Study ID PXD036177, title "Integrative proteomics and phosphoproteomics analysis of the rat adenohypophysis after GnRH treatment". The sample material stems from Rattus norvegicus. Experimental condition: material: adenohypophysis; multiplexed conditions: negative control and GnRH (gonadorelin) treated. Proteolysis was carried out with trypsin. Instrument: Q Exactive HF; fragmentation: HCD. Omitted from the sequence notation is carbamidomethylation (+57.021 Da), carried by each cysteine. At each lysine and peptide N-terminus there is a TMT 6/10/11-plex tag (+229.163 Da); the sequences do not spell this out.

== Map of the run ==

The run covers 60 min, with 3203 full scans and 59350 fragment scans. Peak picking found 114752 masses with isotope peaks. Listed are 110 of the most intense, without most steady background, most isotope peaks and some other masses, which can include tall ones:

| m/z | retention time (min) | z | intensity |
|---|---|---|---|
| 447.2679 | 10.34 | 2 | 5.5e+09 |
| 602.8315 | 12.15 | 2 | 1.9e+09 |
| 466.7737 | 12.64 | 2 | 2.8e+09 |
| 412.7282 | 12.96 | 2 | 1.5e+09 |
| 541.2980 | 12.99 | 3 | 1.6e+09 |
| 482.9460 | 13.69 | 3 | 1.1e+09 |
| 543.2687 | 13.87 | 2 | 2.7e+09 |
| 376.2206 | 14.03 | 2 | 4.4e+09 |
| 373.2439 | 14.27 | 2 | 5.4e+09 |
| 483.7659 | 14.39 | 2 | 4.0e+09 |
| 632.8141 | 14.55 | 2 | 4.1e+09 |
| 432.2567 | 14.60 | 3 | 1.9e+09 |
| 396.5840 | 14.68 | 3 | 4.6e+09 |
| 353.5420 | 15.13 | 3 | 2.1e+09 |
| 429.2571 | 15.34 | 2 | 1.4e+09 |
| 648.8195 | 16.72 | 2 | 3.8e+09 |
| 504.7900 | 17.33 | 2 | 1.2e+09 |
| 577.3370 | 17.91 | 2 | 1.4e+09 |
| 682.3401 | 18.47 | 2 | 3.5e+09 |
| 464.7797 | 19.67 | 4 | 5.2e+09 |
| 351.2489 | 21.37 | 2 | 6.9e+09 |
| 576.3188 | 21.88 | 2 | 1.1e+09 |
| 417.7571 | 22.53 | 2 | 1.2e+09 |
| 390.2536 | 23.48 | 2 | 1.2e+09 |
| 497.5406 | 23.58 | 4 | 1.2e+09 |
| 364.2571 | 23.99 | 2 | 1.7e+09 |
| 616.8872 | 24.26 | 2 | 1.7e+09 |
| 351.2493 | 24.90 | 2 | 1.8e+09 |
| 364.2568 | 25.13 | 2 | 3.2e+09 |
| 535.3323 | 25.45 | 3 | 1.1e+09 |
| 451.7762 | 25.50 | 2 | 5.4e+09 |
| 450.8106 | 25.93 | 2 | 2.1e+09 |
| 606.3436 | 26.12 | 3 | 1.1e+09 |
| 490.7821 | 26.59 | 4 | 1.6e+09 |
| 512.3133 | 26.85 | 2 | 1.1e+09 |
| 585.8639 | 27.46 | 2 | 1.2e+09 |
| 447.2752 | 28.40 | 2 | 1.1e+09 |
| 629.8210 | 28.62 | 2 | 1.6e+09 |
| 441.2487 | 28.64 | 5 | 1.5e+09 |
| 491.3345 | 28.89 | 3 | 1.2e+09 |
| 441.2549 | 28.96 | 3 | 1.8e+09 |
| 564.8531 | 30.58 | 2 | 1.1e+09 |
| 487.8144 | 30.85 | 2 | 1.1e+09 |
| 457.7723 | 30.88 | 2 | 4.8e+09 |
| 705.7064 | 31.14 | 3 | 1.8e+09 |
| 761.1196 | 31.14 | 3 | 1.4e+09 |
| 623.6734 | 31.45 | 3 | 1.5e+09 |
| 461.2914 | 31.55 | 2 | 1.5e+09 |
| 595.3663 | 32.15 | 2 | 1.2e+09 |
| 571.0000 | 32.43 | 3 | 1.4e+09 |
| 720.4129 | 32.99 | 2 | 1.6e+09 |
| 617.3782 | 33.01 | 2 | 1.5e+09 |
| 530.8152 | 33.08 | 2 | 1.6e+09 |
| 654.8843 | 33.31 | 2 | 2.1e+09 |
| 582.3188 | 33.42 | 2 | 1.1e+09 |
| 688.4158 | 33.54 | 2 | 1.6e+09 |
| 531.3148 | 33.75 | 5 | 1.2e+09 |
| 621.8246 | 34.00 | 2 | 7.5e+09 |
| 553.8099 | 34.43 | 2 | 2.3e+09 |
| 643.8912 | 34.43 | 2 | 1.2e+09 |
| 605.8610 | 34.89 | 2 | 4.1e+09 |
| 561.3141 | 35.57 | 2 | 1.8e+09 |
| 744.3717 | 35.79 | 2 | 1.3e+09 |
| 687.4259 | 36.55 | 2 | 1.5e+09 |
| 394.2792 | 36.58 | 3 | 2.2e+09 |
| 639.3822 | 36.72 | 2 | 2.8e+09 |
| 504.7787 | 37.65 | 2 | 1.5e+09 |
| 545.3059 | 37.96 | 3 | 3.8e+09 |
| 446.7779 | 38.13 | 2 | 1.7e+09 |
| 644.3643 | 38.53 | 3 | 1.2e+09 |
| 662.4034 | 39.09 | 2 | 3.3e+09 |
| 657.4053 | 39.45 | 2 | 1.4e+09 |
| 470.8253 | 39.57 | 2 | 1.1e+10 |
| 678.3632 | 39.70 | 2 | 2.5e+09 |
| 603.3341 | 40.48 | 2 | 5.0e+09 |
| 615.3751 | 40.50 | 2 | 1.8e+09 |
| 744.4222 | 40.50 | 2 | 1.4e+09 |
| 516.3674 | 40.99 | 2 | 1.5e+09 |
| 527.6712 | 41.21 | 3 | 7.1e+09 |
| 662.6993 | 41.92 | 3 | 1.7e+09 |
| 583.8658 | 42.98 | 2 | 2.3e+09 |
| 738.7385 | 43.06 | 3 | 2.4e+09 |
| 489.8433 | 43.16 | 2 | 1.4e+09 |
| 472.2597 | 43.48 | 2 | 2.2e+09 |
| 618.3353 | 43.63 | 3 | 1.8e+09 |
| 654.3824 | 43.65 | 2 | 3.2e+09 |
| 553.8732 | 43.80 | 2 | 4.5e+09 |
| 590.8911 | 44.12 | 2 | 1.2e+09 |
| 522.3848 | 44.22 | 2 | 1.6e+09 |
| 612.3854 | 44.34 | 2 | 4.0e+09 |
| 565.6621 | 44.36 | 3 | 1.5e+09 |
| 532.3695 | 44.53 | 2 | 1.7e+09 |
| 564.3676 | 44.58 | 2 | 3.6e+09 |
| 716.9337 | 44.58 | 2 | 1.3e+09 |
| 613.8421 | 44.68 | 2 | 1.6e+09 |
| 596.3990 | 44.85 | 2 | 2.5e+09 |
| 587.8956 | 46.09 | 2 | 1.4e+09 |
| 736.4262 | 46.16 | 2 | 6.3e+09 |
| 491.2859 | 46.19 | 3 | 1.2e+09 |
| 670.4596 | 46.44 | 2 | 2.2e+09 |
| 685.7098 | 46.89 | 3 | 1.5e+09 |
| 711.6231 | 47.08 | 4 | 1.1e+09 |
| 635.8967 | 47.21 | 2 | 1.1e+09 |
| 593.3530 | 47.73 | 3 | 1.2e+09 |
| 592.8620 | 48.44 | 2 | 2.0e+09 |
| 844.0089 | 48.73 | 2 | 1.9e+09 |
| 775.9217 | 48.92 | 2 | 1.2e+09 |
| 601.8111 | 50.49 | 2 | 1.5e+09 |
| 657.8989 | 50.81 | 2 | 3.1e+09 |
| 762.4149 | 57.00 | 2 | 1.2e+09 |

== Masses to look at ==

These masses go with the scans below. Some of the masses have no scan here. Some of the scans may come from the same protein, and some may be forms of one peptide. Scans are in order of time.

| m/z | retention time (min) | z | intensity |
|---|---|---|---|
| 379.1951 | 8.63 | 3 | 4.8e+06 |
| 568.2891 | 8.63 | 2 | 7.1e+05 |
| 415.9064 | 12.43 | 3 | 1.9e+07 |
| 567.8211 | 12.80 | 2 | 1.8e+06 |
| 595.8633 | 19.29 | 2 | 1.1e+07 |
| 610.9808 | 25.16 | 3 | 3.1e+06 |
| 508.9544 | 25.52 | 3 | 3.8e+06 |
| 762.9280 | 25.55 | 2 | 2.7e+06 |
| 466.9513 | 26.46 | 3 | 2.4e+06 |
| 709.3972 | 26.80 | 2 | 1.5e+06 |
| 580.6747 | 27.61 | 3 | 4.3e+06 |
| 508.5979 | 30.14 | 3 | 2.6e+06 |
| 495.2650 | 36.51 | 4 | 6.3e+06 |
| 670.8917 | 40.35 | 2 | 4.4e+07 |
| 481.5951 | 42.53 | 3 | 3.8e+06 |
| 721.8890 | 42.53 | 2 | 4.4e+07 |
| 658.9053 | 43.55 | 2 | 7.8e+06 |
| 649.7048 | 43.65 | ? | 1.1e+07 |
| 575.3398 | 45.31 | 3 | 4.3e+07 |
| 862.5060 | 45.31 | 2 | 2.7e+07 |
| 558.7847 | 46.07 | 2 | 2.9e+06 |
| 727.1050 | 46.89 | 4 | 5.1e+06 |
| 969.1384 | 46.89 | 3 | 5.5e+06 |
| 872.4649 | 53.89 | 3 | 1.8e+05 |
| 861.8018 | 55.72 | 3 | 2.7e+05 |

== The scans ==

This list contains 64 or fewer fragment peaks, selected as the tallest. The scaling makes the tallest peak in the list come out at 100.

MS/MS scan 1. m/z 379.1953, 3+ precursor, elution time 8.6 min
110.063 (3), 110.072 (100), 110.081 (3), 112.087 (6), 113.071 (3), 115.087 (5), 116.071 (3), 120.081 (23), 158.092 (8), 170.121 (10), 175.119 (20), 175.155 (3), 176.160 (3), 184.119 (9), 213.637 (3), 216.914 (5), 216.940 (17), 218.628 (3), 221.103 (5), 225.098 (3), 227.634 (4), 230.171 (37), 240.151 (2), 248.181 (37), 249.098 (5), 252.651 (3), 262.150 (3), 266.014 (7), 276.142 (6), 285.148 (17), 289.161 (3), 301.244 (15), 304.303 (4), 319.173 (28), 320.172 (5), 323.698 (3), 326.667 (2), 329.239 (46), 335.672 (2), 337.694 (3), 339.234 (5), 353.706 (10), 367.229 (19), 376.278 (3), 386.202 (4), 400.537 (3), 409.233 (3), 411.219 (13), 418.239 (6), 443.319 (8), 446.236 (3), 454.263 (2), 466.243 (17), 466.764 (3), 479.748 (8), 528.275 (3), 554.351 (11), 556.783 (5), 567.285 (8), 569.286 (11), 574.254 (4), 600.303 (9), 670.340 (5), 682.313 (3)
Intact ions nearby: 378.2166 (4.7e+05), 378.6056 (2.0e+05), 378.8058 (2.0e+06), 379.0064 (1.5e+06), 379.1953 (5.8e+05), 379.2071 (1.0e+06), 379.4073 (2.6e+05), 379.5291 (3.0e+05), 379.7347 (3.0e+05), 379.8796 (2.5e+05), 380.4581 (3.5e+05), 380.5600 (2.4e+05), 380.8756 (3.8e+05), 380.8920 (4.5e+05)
Fragment assignments:
mz,ion
175.119,y1+ +R
262.150,y2+ +S
319.173,y3+ +G
466.243,y4+ +F
567.285,y5+ +T
682.313,y6+ +D
367.229,b1+ +H
184.119,b1++
454.263,b2+ +S
227.634,b2++
569.286,b3+ +D
285.148,b3++
670.340,b4+ +T
335.672,b4++
158.092,y1-NH3+
218.628,b2-H2O++
276.142,b3-H2O++
326.667,b4-H2O++
339.234,a1+
110.072,imm H
112.087,imm R-NH3
120.081,imm F
230.171,cleaved tag
Best candidate: HSDTFGSR - firm, 99%

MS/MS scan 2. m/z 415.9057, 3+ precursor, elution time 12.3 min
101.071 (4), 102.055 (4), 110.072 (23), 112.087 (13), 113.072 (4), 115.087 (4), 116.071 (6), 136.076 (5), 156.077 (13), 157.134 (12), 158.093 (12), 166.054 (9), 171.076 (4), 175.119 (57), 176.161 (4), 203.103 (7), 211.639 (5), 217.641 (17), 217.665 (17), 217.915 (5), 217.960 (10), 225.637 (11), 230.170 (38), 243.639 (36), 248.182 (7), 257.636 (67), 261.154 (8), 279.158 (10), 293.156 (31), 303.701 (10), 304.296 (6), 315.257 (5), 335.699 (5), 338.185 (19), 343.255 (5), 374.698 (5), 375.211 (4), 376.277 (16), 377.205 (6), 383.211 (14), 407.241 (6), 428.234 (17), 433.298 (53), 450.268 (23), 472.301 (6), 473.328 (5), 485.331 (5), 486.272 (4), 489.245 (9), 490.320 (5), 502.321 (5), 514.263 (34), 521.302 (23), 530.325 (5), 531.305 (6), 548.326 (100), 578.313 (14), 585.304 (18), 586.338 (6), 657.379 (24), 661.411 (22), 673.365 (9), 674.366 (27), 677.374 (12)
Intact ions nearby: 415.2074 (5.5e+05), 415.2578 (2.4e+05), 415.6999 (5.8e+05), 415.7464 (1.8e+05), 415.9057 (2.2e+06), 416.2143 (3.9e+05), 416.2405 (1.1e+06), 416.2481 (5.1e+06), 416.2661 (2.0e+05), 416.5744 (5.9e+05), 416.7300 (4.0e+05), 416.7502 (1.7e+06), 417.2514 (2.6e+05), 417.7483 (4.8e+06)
Fragment assignments:
mz,ion
376.277,y1+ +K
661.411,y4+ +EGV
377.205,b1+ +M(+15.99)
514.263,b2+ +H
257.636,b2++
585.304,b3+ +A
293.156,b3++
450.268,b2-CH4SO+
521.302,b3-CH4SO+
486.272,a2+
102.055,imm E
110.072,imm H
230.170,cleaved tag
Best candidate: M(+15.99)HAEGVK - fair, 75%

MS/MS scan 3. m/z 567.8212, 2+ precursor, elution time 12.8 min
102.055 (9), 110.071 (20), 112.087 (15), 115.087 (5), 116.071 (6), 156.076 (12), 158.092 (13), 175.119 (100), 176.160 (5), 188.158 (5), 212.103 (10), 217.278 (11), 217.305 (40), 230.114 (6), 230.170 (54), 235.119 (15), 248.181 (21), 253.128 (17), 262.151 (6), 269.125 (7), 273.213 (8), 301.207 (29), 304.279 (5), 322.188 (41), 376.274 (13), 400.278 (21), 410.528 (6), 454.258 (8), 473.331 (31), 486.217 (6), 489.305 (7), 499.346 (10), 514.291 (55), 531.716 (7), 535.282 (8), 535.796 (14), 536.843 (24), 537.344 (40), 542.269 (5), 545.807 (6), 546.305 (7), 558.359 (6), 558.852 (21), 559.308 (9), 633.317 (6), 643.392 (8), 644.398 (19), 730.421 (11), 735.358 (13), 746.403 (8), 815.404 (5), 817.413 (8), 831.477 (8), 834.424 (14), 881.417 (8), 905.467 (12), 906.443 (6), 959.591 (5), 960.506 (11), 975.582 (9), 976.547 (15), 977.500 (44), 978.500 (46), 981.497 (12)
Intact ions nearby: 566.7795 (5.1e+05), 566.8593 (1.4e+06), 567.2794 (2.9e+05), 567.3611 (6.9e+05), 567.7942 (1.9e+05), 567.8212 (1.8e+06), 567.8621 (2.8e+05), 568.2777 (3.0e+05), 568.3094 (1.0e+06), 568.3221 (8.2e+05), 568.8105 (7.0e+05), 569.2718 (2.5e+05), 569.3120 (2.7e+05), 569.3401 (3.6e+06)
Fragment assignments:
mz,ion
175.119,y1+ +R
735.358,y7+
834.424,y8+ +V
301.207,b1+ +A
400.278,b2+ +V
499.346,b3+ +V
643.392,b5+ +SG
730.421,b6+ +S
831.477,b7+ +T
960.506,b8+ +E
158.092,y1-NH3+
817.413,y8-NH3+
273.213,a1+
559.308,precursor-NH3++
102.055,imm E
112.087,imm R-NH3
230.170,cleaved tag
Best candidate: AVVSGSTER - firm, 99%

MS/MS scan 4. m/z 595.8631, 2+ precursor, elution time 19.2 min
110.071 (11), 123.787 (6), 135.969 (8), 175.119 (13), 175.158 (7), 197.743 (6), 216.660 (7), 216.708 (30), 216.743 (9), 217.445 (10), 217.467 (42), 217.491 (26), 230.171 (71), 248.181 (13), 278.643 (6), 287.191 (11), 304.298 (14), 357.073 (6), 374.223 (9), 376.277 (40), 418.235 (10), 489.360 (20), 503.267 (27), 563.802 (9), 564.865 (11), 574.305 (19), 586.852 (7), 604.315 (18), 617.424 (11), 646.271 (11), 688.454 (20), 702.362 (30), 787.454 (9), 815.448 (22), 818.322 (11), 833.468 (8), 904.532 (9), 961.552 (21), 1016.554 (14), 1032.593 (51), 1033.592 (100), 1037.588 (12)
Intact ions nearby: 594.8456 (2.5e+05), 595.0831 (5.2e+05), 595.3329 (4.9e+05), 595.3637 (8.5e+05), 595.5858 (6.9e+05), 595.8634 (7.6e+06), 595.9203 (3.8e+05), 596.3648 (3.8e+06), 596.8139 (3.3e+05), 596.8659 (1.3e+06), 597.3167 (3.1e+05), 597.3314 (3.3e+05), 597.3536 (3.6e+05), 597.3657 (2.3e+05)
Fragment assignments:
mz,ion
376.277,y1+ +K
489.360,y2+ +L
617.424,y3+ +Q
688.454,y4+ +A
904.532,y6+ +SE
287.191,b1+ +G
374.223,b2+ +S
503.267,b3+ +E
574.305,b4+ +A
702.362,b5+ +Q
815.448,b6+ +L
787.454,a6+
586.852,precursor-H2O++
230.171,cleaved tag
Best candidate: GSEAQLK - firm, 99%

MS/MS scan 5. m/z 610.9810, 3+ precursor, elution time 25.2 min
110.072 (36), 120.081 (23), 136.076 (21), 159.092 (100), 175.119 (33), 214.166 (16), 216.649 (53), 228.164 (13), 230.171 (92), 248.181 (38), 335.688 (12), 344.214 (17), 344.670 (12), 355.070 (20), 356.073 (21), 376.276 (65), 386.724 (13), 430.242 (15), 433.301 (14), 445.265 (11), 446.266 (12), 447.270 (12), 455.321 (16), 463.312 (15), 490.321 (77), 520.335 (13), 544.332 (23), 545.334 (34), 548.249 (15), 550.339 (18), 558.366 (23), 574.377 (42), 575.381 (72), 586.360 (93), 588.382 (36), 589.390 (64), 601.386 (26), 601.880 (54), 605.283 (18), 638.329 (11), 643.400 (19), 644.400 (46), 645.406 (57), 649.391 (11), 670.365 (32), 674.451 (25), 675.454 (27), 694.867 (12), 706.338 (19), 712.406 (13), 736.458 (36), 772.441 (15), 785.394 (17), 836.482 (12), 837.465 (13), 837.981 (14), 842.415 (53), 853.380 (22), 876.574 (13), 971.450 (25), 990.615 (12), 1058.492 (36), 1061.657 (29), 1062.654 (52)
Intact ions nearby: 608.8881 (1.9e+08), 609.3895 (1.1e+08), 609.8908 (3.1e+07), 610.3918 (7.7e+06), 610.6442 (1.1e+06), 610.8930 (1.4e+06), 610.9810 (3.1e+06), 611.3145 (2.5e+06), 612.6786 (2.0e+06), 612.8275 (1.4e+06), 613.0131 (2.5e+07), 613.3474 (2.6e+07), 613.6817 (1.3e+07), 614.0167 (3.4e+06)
Fragment assignments:
mz,ion
376.276,y1+ +K
490.321,y2+ +N
589.390,y3+ +V
736.458,y4+ +F
706.338,b4+
853.380,b5+ +M(+15.99)
120.081,imm F
230.171,cleaved tag
Best candidate: TCNTM(+15.99)NQFVNK - firm, 98%

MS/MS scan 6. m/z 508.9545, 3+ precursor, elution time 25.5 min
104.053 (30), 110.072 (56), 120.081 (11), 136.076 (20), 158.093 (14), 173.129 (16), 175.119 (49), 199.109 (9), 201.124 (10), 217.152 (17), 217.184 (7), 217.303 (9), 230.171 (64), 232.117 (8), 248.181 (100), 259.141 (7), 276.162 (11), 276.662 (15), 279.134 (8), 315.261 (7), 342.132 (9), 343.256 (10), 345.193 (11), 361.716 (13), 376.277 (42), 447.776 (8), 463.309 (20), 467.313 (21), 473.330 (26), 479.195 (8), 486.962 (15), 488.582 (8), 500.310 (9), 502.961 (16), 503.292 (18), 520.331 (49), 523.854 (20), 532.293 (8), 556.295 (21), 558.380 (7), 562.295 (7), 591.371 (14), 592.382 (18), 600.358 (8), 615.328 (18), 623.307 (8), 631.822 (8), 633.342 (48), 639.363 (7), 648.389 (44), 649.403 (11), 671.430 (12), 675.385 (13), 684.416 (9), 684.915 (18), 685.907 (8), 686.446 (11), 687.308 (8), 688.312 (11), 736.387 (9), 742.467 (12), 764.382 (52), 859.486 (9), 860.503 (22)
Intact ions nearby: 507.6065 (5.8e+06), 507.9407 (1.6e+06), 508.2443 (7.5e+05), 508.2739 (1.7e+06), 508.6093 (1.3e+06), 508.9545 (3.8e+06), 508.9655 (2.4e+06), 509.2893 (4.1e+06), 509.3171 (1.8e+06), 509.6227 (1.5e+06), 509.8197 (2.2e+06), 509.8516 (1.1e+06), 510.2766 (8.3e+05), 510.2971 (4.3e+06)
Fragment assignments:
mz,ion
376.277,y1+ +K
463.309,y2+ +S
520.331,y3+ +G
591.371,y4+ +A
648.389,y5+ +G
532.293,b3+ +NTS
633.342,b4+ +T
764.382,b5+ +M
615.328,b4-H2O+
736.387,a5+
104.053,imm M
230.171,cleaved tag
Best candidate: NTSTMIGAGSK - firm, 99%

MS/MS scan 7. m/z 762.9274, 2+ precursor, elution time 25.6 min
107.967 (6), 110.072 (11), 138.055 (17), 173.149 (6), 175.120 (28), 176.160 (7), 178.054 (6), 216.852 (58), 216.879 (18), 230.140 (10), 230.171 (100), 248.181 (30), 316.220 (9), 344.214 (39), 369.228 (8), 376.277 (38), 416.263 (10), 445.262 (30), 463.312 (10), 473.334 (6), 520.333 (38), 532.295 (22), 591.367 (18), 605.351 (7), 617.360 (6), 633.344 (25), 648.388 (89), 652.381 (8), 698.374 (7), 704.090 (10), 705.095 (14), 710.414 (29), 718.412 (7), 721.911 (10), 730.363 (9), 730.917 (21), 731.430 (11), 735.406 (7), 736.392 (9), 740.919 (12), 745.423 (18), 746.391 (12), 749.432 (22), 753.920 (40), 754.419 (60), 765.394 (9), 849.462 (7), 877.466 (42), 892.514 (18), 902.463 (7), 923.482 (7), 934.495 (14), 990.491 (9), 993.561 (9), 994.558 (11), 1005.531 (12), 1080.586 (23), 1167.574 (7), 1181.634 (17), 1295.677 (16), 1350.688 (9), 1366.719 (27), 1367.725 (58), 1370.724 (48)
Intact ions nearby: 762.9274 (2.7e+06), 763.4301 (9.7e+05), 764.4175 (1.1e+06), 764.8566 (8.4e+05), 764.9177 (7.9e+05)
Same neutral mass as scan 6, at another charge and at about the same time. Shared peaks include scan 6's b3+, b4+, y1+, y2+, y3+, y4+ and y5+.
Fragment assignments:
mz,ion
376.277,y1+ +K
463.312,y2+ +S
520.333,y3+ +G
591.367,y4+ +A
648.388,y5+ +G
892.514,y7+ +MI
993.561,y8+ +T
1080.586,y9+ +S
1181.634,y10+ +T
344.214,b1+ +N
445.262,b2+ +T
532.295,b3+ +S
633.344,b4+ +T
877.466,b6+ +MI
934.495,b7+ +G
1005.531,b8+ +A
316.220,a1+
605.351,a4+
753.920,precursor-H2O++
754.419,precursor-NH3++
230.171,cleaved tag
994.558,y8+ M+1
Best candidate: NTSTMIGAGSK - firm, 99%

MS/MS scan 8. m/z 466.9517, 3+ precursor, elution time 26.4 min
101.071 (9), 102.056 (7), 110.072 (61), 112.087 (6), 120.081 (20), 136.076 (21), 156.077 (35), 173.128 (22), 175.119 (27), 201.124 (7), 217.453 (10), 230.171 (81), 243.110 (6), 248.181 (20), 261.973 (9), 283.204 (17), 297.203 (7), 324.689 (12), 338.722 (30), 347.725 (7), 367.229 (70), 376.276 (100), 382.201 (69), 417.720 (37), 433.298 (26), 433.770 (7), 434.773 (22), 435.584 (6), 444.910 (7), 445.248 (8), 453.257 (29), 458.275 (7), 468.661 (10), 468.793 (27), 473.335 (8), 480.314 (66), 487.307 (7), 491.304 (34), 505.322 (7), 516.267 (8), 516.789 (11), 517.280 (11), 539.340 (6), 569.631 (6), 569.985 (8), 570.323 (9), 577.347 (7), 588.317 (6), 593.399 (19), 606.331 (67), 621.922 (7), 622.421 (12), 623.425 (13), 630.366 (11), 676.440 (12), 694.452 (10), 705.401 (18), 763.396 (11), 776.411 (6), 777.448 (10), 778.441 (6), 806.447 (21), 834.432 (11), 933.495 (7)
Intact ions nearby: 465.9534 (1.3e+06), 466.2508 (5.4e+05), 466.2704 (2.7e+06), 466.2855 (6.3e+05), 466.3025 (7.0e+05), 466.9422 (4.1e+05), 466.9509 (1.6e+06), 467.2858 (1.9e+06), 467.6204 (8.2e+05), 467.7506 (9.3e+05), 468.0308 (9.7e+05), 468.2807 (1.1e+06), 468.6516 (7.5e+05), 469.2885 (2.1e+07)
Fragment assignments:
mz,ion
376.276,y1+ +K
491.304,y2+ +D
606.331,y3+ +D
705.401,y4+ +V
806.447,y5+ +T
367.229,b1+ +H
480.314,b2+ +I
593.399,b3+ +I
297.203,b3++
694.452,b4+ +T
347.725,b4++
588.317,y3-H2O+
676.440,b4-H2O+
338.722,b4-H2O++
173.128,int(TV-CO)
201.124,int(TV)
110.072,imm H
230.171,cleaved tag
Best candidate: HIITVDDK - firm, 99%

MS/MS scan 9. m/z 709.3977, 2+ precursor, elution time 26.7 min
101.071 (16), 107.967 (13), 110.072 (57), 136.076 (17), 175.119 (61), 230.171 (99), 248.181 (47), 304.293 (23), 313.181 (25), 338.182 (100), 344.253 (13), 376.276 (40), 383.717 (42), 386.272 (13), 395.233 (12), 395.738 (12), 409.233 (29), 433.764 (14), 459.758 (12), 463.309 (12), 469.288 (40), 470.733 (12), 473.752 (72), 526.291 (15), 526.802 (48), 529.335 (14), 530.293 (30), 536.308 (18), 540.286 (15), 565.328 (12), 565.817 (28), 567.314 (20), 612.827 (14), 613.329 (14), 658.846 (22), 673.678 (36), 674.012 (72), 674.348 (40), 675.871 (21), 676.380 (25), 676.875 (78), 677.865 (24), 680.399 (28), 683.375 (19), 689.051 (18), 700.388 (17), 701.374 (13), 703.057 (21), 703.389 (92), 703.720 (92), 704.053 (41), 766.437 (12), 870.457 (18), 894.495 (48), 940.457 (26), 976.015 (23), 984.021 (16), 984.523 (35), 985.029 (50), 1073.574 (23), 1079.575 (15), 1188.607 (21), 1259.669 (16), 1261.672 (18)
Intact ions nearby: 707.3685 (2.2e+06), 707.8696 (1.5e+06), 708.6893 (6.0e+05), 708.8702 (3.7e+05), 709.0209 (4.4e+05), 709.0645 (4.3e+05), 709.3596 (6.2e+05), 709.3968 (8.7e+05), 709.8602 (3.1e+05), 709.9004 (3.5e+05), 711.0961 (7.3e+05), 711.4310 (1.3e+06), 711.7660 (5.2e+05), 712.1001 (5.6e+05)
Fragment assignments:
mz,ion
376.276,y1+ +K
1073.574,y8+
701.374,b5+
700.388,precursor-H2O++
110.072,imm H
230.171,cleaved tag
Best candidate: DLGEGHFGK - tentative, 60%

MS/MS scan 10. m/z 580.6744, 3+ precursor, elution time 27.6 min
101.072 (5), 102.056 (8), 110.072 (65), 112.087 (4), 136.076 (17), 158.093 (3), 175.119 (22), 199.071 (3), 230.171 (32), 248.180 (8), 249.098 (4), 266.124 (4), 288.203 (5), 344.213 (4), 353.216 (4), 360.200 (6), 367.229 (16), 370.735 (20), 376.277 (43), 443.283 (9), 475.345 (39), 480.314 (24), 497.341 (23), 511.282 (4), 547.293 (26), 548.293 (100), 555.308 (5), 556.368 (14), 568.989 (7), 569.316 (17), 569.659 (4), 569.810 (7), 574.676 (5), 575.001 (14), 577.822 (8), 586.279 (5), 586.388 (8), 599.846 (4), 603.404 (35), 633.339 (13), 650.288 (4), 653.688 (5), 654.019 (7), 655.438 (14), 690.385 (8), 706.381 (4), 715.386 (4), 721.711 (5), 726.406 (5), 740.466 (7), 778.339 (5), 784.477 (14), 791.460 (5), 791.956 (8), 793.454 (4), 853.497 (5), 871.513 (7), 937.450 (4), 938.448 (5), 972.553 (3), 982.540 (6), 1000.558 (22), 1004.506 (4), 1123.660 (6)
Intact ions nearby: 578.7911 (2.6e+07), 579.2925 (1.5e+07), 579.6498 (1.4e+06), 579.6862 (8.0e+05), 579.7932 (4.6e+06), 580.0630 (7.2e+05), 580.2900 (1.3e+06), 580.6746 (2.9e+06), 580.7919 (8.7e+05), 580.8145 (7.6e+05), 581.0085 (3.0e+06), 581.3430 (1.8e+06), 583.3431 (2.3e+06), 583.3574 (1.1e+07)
Fragment assignments:
mz,ion
376.277,y1+ +K
475.345,y2+ +V
603.404,y3+ +Q
740.466,y4+ +H
370.735,y4++
344.213,b1+ +N
443.283,b2+ +V
556.368,b3+ +L
655.438,b4+ +V
784.477,b5+ +E
871.513,b6+ +S
1000.558,b7+ +E
569.316,b8++ +H
633.339,b9++ +Q
690.385,y10-NH3++
853.497,b6-H2O+
982.540,b7-H2O+
972.553,a7+
574.676,precursor-H2O+++
575.001,precursor-NH3+++
266.124,int(HQ)
101.072,imm Q
102.056,imm E
110.072,imm H
230.171,cleaved tag
Best candidate: NVLVESEHQVK - firm, 99%

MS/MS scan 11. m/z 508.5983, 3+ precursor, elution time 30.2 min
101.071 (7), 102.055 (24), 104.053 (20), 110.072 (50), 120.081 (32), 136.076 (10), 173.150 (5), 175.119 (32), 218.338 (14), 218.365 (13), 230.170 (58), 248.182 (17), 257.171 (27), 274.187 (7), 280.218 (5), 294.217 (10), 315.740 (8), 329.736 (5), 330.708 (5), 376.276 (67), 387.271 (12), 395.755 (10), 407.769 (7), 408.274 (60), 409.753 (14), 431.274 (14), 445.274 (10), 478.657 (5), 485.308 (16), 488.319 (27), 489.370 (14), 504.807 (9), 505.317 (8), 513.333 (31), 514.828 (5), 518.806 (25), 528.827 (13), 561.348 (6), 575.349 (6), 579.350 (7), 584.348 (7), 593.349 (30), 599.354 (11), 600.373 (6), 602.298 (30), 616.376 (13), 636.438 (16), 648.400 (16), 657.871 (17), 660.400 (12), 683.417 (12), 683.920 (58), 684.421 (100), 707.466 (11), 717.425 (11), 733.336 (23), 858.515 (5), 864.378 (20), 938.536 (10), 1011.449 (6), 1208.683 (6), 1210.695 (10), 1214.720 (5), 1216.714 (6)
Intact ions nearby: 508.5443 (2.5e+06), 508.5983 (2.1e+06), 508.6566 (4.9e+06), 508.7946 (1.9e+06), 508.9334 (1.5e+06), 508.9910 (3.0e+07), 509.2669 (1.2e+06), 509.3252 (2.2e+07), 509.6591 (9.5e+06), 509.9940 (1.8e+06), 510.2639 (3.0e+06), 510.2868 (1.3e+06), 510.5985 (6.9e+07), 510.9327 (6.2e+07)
Fragment assignments:
mz,ion
376.276,y1+ +K
513.333,y2+ +H
257.171,y2++
660.400,y3+ +F
330.708,y3++
602.298,b3+ +QED
733.336,b4+ +M
864.378,b5+ +M
1011.449,b6+ +F
101.071,imm Q
102.055,imm E
104.053,imm M
110.072,imm H
120.081,imm F
230.170,cleaved tag
Best candidate: QEDMMFHK - good, 95%

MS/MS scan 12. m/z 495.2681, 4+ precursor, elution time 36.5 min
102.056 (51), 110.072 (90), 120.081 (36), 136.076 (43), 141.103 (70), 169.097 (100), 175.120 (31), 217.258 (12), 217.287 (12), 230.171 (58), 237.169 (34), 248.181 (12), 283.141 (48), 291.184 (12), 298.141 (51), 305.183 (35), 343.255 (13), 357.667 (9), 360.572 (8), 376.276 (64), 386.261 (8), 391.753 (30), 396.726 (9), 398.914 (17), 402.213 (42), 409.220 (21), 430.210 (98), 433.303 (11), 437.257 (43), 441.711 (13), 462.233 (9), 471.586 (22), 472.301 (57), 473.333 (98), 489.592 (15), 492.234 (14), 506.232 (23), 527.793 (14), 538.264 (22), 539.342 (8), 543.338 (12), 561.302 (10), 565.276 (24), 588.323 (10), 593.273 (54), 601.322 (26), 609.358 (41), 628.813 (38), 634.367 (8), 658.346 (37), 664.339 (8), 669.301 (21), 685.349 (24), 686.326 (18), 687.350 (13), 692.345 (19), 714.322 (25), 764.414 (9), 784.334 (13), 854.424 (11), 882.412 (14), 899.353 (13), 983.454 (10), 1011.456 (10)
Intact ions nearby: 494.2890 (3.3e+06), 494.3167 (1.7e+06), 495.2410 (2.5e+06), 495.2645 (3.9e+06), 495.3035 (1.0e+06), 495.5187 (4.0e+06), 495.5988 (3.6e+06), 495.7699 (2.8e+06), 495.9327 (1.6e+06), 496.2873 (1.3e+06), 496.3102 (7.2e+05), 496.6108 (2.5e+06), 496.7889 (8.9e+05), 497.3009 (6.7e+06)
Fragment assignments:
mz,ion
175.120,y1+ +R
409.220,y3+ +AY
538.264,y4+ +E
669.301,y5+ +M
784.334,y6+ +D
899.353,y7+ +D
628.813,y8++ +K
685.349,y9++ +L
343.255,b1+ +L
472.301,b2+ +E
609.358,b3+ +H
305.183,b3++
360.572,b5+++ +LK
398.914,b6+++ +D
437.257,b7+++ +D
588.323,int(KDD)
102.056,imm E
110.072,imm H
136.076,imm Y
230.171,cleaved tag
Best candidate: LEHLKDDMEAYR - firm, 99%

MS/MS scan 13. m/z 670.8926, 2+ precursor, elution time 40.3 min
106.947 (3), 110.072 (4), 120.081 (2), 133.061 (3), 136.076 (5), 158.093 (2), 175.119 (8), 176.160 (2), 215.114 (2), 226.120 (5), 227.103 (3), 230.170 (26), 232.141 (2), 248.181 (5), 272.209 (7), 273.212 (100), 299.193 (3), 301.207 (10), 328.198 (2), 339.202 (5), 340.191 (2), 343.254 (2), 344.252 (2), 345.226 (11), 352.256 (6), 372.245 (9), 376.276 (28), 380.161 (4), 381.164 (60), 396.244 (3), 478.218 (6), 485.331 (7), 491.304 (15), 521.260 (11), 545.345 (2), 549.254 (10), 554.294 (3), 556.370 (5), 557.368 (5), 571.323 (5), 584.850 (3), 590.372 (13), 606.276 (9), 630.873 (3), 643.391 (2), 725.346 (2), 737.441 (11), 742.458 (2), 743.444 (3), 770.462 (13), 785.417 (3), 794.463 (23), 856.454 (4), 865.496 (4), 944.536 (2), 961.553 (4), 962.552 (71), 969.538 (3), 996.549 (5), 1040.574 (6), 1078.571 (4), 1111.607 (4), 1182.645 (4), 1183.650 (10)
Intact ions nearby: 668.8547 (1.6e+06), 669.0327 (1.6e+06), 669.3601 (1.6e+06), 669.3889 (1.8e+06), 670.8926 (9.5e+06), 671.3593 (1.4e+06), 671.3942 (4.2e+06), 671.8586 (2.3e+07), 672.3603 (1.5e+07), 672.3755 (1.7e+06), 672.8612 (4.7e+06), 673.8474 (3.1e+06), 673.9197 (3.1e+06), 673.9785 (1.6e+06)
Fragment assignments:
mz,ion
175.119,y1+ +R
232.141,y2+ +G
345.226,y3+ +L
571.323,y5+ +PE
785.417,y7+ +DV
856.454,y8+ +A
969.538,y9+ +L
1040.574,y10+ +A
301.207,b1+ +A
372.245,b2+ +A
485.331,b3+ +L
556.370,b4+ +A
770.462,b6+ +DV
996.549,b8+ +PE
158.093,y1-NH3+
215.114,y2-NH3+
328.198,y3-NH3+
554.294,y5-NH3+
273.212,a1+
344.252,a2+
230.170,cleaved tag
Best candidate: AALADVPELGR - firm, 99%

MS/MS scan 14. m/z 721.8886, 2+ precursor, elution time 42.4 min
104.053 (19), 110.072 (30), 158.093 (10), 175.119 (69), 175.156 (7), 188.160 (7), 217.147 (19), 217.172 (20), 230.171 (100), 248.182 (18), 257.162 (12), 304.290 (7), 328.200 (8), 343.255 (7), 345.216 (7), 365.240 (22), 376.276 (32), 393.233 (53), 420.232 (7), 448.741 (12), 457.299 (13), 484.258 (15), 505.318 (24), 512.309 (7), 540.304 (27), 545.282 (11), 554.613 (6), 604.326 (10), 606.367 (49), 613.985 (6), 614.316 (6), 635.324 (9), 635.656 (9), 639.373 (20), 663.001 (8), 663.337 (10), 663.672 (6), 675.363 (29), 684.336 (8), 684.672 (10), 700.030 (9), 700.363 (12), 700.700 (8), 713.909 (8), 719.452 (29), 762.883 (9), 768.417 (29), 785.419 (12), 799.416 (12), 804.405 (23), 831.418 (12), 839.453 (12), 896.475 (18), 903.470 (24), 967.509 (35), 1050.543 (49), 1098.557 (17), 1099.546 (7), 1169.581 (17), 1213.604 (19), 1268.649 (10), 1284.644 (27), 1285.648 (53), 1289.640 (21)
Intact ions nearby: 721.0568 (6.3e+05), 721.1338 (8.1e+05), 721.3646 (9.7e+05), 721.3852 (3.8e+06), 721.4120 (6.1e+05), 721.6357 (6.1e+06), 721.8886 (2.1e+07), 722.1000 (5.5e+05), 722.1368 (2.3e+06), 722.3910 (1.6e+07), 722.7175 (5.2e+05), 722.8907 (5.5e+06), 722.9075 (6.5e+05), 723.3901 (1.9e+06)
Fragment assignments:
mz,ion
175.119,y1+ +R
604.326,y6+
675.363,y7+ +A
804.405,y8+ +E
903.470,y9+ +V
1050.543,y10+ +F
393.233,b1+ +Y
540.304,b2+ +F
639.373,b3+ +V
768.417,b4+ +E
839.453,b5+ +A
896.475,b6+ +G
967.509,b7+ +A
1098.557,b8+ +M
1169.581,b9+ +A
1268.649,b10+ +V
158.093,y1-NH3+
257.162,y2-NH3+
328.200,y3-NH3+
365.240,a1+
512.309,a2+
104.053,imm M
230.171,cleaved tag
Best candidate: YFVEAGAMAVR - firm, 99%

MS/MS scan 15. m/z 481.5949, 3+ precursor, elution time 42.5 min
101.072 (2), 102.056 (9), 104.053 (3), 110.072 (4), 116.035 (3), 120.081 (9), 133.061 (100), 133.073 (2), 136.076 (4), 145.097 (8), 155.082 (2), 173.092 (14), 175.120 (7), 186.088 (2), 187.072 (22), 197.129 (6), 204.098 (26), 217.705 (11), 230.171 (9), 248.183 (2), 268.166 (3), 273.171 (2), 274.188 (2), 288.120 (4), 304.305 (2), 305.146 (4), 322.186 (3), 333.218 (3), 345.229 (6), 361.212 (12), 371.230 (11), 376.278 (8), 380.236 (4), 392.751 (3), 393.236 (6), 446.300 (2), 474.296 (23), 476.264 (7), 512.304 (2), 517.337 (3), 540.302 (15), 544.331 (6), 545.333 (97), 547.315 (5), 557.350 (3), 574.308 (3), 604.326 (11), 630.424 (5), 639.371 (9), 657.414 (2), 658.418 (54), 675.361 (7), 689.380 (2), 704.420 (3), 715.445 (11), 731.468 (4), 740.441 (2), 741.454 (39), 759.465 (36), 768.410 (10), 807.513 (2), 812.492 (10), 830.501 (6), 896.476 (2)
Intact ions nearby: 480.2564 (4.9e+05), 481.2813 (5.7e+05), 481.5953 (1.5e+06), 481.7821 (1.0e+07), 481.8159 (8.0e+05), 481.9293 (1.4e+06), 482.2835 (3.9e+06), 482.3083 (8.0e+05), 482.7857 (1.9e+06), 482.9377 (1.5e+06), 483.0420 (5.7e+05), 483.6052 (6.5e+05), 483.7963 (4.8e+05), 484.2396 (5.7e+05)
The same neutral mass as scan 14, in a different charge state and at about the same time. Recurring here: scan 14's b1+, b2+, b3+, b4+, b6+, y1+, y6+ and y7+.
Fragment assignments:
mz,ion
175.120,y1+ +R
274.188,y2+ +V
345.229,y3+ +A
476.264,y4+ +M
604.326,y6+ +GA
675.361,y7+ +A
393.236,b1+ +Y
540.302,b2+ +F
639.371,b3+ +V
768.410,b4+ +E
896.476,b6+ +AG
512.304,a2+
102.056,imm E
104.053,imm M
120.081,imm F
136.076,imm Y
230.171,cleaved tag
Best candidate: YFVEAGAMAVR - good, 90%

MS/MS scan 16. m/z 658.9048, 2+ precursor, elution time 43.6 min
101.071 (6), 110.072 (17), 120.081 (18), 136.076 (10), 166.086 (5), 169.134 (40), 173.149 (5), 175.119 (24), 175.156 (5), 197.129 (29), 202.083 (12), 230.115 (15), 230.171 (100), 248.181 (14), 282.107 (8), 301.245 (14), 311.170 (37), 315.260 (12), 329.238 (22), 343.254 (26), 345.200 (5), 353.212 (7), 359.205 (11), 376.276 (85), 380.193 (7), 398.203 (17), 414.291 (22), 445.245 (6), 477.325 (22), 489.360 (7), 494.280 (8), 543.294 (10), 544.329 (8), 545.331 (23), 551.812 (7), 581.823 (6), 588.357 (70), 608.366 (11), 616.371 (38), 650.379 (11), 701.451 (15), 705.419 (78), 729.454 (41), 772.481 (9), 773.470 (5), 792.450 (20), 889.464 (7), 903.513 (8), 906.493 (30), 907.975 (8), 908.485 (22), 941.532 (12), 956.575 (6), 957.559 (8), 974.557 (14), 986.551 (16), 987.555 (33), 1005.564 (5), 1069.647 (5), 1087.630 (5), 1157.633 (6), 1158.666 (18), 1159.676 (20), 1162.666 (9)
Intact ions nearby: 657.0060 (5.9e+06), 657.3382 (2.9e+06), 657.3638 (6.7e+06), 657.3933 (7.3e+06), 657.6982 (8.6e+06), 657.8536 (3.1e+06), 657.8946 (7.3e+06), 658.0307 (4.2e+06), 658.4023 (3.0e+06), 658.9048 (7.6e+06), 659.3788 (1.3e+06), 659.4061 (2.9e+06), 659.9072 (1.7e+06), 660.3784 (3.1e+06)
Fragment assignments:
mz,ion
376.276,y1+ +K
588.357,y3+ +PD
772.481,y5+ +AI
903.513,y6+ +M
974.557,y7+ +A
343.254,b1+ +L
414.291,b2+ +A
545.331,b3+ +M
616.371,b4+ +A
729.454,b5+ +I
941.532,b7+ +PD
315.260,a1+
230.171,cleaved tag
Best candidate: LAMAIPDK - firm, 99%

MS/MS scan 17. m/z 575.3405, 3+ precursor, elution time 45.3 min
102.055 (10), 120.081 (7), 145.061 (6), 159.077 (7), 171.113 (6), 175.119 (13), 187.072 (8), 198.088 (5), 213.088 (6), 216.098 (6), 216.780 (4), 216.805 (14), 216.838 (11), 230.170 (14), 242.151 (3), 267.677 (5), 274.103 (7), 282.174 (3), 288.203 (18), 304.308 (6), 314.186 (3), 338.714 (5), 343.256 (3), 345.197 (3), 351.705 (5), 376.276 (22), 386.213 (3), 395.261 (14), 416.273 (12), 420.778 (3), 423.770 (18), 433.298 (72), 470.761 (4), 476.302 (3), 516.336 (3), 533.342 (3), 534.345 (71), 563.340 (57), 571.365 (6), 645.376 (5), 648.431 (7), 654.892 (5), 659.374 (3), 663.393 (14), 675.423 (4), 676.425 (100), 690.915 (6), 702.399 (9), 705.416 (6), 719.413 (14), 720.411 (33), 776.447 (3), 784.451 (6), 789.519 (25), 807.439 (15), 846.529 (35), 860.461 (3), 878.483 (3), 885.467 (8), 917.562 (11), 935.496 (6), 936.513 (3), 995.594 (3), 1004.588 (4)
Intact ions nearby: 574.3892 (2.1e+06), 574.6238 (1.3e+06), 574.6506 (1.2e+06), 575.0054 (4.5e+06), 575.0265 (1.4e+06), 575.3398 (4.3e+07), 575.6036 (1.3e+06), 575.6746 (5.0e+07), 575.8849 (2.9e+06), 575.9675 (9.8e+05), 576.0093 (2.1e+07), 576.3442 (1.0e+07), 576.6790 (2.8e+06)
Fragment assignments:
mz,ion
376.276,y1+ +K
433.298,y2+ +G
534.345,y3+ +T
267.677,y3++
663.393,y4+ +E
720.411,y5+ +G
807.439,y6+ +S
878.483,y7+ +A
935.496,y8+ +G
416.273,b2+ +SV
563.340,b3+ +F
676.425,b4+ +I
789.519,b5+ +L
846.529,b6+ +G
917.562,b7+ +A
1004.588,b8+ +S
516.336,y3-H2O+
645.376,y4-H2O+
702.399,y5-H2O+
351.705,y5-H2O++
860.461,y7-H2O+
648.431,a4+
145.061,int(SG)
159.077,int(AS)
171.113,int(LG)
187.072,int(GE)
198.088,int(GAS-H2O)
216.098,int(GAS)
242.151,int(LGA)
274.103,int(SGE)
102.055,imm E
120.081,imm F
230.170,cleaved tag
Best candidate: SVFILGASGETGK - firm, 99%

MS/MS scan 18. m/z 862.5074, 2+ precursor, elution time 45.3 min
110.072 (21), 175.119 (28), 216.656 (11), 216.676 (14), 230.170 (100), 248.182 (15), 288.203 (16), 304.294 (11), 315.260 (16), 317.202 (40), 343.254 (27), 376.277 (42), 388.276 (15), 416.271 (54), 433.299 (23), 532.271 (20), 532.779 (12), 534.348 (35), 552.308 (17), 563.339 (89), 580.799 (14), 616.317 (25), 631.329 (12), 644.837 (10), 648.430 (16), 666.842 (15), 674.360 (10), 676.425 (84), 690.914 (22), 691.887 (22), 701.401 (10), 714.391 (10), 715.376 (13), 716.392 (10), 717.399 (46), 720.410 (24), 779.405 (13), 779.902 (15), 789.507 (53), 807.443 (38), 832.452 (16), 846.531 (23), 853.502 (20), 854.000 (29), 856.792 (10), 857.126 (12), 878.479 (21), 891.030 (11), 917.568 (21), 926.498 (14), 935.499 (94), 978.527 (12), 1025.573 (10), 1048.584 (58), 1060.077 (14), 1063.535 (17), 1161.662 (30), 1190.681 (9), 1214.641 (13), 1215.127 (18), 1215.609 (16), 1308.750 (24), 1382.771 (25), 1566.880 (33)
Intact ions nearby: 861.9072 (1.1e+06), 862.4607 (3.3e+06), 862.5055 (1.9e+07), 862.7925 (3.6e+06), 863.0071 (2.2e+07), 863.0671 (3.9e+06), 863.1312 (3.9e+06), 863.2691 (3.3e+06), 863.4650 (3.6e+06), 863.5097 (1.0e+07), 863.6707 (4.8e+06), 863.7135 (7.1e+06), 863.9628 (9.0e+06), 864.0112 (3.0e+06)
Same neutral mass as scan 17, at another charge and at about the same time. Recurring here: scan 17's b7+, y1+, y2+, y3+, y5+, y6+, y7+ and y8+.
Fragment assignments:
mz,ion
376.277,y1+ +K
433.299,y2+ +G
534.348,y3+ +T
720.410,y5+ +GE
807.443,y6+ +S
878.479,y7+ +A
935.499,y8+ +G
1048.584,y9+ +L
1161.662,y10+ +I
1308.750,y11+ +F
317.202,b1+ +S
416.271,b2+ +V
563.339,b3+ +F
676.425,b4+ +I
789.507,b5+ +L
846.531,b6+ +G
917.568,b7+ +A
388.276,a2+
648.430,a4+
853.502,precursor-H2O++
230.170,cleaved tag
854.000,precursor-H2O++ M+1
Best candidate: SVFILGASGETGK - firm, 99%

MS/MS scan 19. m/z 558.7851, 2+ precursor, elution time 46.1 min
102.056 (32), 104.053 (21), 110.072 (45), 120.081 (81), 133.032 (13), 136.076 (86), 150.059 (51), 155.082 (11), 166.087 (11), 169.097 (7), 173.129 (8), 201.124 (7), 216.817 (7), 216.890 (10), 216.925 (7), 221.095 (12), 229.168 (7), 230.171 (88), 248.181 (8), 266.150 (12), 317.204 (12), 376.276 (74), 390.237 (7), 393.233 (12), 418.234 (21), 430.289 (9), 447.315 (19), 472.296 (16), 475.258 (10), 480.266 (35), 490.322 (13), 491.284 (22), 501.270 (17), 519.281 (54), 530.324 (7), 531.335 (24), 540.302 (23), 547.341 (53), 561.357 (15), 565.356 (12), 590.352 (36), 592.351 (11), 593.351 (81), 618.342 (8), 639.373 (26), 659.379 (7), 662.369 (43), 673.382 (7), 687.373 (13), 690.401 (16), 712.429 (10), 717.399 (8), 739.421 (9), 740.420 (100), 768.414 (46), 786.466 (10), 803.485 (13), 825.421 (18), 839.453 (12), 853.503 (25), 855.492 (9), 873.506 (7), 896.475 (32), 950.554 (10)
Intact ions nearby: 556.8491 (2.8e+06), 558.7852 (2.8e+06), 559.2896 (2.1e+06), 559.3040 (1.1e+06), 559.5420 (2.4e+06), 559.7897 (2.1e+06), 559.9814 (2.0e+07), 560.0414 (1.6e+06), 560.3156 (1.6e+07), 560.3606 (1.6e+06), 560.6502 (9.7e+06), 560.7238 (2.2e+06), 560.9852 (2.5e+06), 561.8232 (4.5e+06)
Relative to scan 14, the neutral mass is about 326.21 Da lighter. The peaks in common include that scan's b1+, b2+, b3+, b4+, b5+ and b6+.
Fragment assignments:
mz,ion
150.059,y1+ +M
221.095,y2+ +A
393.233,b1+ +Y
540.302,b2+ +F
639.373,b3+ +V
768.414,b4+ +E
839.453,b5+ +A
896.475,b6+ +G
740.420,a4+
102.056,imm E
104.053,imm M
120.081,imm F
136.076,imm Y
230.171,cleaved tag
Best candidate: YFVEAGAM - firm, 99%

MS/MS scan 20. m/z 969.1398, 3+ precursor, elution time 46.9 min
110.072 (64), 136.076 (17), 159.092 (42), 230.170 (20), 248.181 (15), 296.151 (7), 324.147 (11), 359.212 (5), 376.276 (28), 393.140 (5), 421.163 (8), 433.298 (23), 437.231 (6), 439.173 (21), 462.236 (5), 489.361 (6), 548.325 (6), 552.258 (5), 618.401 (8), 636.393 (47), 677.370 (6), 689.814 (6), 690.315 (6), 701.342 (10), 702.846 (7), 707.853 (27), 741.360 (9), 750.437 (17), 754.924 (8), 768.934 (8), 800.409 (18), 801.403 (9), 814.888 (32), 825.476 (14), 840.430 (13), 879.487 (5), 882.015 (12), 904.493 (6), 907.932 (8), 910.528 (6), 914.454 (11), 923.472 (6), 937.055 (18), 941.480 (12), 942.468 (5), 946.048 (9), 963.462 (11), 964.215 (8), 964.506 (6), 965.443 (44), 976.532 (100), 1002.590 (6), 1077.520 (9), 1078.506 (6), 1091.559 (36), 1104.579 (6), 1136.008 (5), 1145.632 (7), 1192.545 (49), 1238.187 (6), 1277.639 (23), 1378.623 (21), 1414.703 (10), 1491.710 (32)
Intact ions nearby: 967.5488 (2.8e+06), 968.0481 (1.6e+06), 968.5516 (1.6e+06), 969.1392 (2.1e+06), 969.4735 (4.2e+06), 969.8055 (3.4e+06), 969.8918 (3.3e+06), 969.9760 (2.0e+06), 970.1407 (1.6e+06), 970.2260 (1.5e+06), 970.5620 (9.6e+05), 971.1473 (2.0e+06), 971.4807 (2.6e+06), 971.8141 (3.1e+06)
Fragment assignments:
mz,ion
376.276,y1+ +K
636.393,y3+ +PY
750.437,y4+ +N
879.487,y5+ +E
976.532,y6+ +P
1091.559,y7+ +D
1277.639,y8+ +W
1414.703,y9+ +H
707.853,y9++
359.212,b1+ +E
701.342,b4+ +NNN
800.409,b5+ +V
914.454,b6+ +N
1077.520,b7+ +Y
1192.545,b8+ +D
1378.623,b9+ +W
1491.710,b10+ +I
814.888,b11++ +H
907.932,b12++ +W
965.443,b13++ +D
963.462,precursor-NH3+++
296.151,int(HW-CO)
324.147,int(HW)
393.140,int(NYD)
437.231,int(WIH)
439.173,int(HWD)
552.258,int(DWIH)
110.072,imm H
136.076,imm Y
159.092,imm W
230.170,cleaved tag
Best candidate: ENNNVNYDWIHWDPENPYK - firm, 99%

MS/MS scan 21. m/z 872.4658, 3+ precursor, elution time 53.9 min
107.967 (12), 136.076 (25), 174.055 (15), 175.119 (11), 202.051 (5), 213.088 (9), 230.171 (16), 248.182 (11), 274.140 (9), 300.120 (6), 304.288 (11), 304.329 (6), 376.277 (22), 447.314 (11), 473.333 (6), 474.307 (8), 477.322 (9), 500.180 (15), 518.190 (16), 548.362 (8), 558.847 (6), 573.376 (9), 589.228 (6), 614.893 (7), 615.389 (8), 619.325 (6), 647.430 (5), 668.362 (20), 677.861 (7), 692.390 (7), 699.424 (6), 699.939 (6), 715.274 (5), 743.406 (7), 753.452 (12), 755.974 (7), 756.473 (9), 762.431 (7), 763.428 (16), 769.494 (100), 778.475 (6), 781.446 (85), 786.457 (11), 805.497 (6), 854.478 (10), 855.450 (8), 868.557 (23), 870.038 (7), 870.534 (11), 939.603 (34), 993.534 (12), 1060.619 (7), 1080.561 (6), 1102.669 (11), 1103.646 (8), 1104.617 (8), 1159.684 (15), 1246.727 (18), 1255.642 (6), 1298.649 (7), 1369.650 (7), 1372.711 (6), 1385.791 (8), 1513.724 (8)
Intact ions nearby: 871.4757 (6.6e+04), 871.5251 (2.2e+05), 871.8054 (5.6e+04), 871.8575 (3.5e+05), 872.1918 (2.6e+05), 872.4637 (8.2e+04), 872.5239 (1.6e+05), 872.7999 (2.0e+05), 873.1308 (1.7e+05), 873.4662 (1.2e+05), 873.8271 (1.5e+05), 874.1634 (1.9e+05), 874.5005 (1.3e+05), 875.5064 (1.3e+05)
Fragment assignments:
mz,ion
175.119,y1+ +R
474.307,y4+ +TVV
573.376,y5+ +V
769.494,y7+ +PV
868.557,y8+ +V
939.603,y9+ +A
1102.669,y10+ +Y
1159.684,y11+ +G
1246.727,y12+ +S
668.362,b4+
781.446,b5+ +L
993.534,b7+ +PD
1080.561,b8+ +S
1298.649,b9+ +W(+31.99)
1369.650,b10+ +A
1513.724,b12+ +SG
763.428,b5-H2O+
753.452,a5+
213.088,int(PD)
300.120,int(PDS)
518.190,int(PDSW(+31.99))
589.228,int(PDSW(+31.99)A)
136.076,imm Y
230.171,cleaved tag
Best candidate: FFGSLPDSW(+31.99)ASGYAVPVVTVVR - good, 90%

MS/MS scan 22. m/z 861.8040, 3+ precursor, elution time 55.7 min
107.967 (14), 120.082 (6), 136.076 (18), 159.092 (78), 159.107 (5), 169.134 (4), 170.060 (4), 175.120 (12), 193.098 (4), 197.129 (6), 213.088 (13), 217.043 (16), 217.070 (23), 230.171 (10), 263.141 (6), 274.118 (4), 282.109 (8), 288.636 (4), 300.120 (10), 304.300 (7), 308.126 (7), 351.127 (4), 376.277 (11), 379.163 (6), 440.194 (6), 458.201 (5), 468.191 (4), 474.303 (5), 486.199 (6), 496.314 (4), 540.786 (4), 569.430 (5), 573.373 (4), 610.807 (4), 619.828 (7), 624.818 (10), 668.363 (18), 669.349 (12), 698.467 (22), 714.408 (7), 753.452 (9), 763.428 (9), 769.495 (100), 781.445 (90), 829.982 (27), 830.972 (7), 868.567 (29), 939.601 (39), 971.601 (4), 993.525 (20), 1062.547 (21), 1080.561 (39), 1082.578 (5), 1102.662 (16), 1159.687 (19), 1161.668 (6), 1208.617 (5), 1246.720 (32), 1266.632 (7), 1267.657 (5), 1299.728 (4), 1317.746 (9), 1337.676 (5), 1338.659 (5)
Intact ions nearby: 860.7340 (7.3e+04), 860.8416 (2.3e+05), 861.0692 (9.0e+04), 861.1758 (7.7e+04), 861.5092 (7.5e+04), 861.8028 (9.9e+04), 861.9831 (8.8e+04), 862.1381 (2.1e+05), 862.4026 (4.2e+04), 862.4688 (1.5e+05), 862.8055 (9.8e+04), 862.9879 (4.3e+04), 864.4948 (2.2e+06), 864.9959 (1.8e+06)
Compared with scan 21, this peptide measures about 31.99 Da lighter. The peaks in common include scan 21's y4+, y5+, y7+, y8+, y9+, y10+, y11+ and y12+. Shifted by that mass: scan 21's b10+ to 1337.676.
Fragment assignments:
mz,ion
175.120,y1+ +R
474.303,y4+ +TVV
573.373,y5+ +V
769.495,y7+ +PV
868.567,y8+ +V
939.601,y9+ +A
1102.662,y10+ +Y
1159.687,y11+ +G
1246.720,y12+ +S
1317.746,y13+ +A
668.363,b4+
781.445,b5+ +L
993.525,b7+ +PD
1080.561,b8+ +S
1266.632,b9+ +W
1337.676,b10+ +A
763.428,b5-H2O+
1062.547,b8-H2O+
496.314,a2+
753.452,a5+
169.134,int(VP-CO)
197.129,int(VP)
213.088,int(PD)
274.118,int(SW)
282.109,int(PDS-H2O)
300.120,int(PDS)
308.126,int(SGY)
379.163,int(ASGY)
486.199,int(PDSW)
120.082,imm F
136.076,imm Y
159.092,imm W
230.171,cleaved tag
Best candidate: FFGSLPDSWASGYAVPVVTVVR - firm, 99%

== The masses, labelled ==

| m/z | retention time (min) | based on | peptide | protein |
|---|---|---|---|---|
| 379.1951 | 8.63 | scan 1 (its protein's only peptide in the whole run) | HSDTFGSR | Prrc2b (rests on one peptide) |
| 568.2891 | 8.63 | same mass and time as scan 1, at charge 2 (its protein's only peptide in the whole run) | HSDTFGSR | Prrc2b (rests on one peptide) |
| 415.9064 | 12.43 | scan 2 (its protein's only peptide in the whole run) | M(+15.99)HAEGVK (uncertain) | Tmprss9l1, if the peptide is right (rests on one peptide) |
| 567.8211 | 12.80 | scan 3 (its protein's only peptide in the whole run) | AVVSGSTER | Kmt2c (rests on one peptide) |
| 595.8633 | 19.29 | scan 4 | GSEAQLK | Gbe1 |
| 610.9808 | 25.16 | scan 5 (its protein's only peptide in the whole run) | TCNTM(+15.99)NQFVNK | Cops6 (rests on one peptide) |
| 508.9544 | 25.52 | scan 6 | NTSTMIGAGSK | Pak1 |
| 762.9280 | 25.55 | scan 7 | NTSTMIGAGSK | Pak1 |
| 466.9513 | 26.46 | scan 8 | HIITVDDK | Jak1 |
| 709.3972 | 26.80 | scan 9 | DLGEGHFGK (uncertain) | Jak1, if the peptide is right |
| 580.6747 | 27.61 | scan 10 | NVLVESEHQVK | Jak1 |
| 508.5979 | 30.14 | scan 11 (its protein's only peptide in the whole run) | QEDMMFHK | Adcy5 (rests on one peptide) |
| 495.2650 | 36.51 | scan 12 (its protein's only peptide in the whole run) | LEHLKDDMEAYR | Tbc1d2 (rests on one peptide) |
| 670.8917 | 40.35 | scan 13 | AALADVPELGR | Gbe1 |
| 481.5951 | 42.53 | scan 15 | YFVEAGAMAVR | Tcp1 |
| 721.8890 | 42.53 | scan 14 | YFVEAGAMAVR | Tcp1 |
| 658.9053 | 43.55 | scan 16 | LAMAIPDK | Gbe1 |
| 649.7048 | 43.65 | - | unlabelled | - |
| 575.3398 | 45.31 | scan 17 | SVFILGASGETGK | Htatip2 |
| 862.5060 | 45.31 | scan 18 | SVFILGASGETGK | Htatip2 |
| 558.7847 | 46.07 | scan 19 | YFVEAGAM | Tcp1 |
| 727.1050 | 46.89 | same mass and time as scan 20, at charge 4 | ENNNVNYDWIHWDPENPYK | Gbe1 |
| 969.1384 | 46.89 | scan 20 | ENNNVNYDWIHWDPENPYK | Gbe1 |
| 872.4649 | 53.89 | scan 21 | FFGSLPDSW(+31.99)ASGYAVPVVTVVR | Htatip2 |
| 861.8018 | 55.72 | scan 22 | FFGSLPDSWASGYAVPVVTVVR | Htatip2 |

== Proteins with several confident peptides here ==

- Scans 4, 13, 16 and 20: 4 peptides of 1,4-alpha-glucan branching enzyme (Gbe1, A0A0G2JTB2). These scans cover residues 13-30, 167-185 and 435-442 of its 727 residues.
- Scans 8 and 10: 2 peptides of Tyrosine-protein kinase (Jak1, A6JRN2). These scans cover residues 93-100 and 1007-1017 of its 1153 residues. Scan 9 may belong here too.
- Scans 14, 15 and 19: 2 peptides of T-complex protein 1 subunit alpha (Tcp1, P28480). These scans cover residues 299-309 of its 556 residues.
- Scans 17, 18, 21 and 22: 2 peptides of Protein HTATIP2 (Htatip2, B0BNF8). These scans cover residues 20-32 and 187-208 of its 242 residues.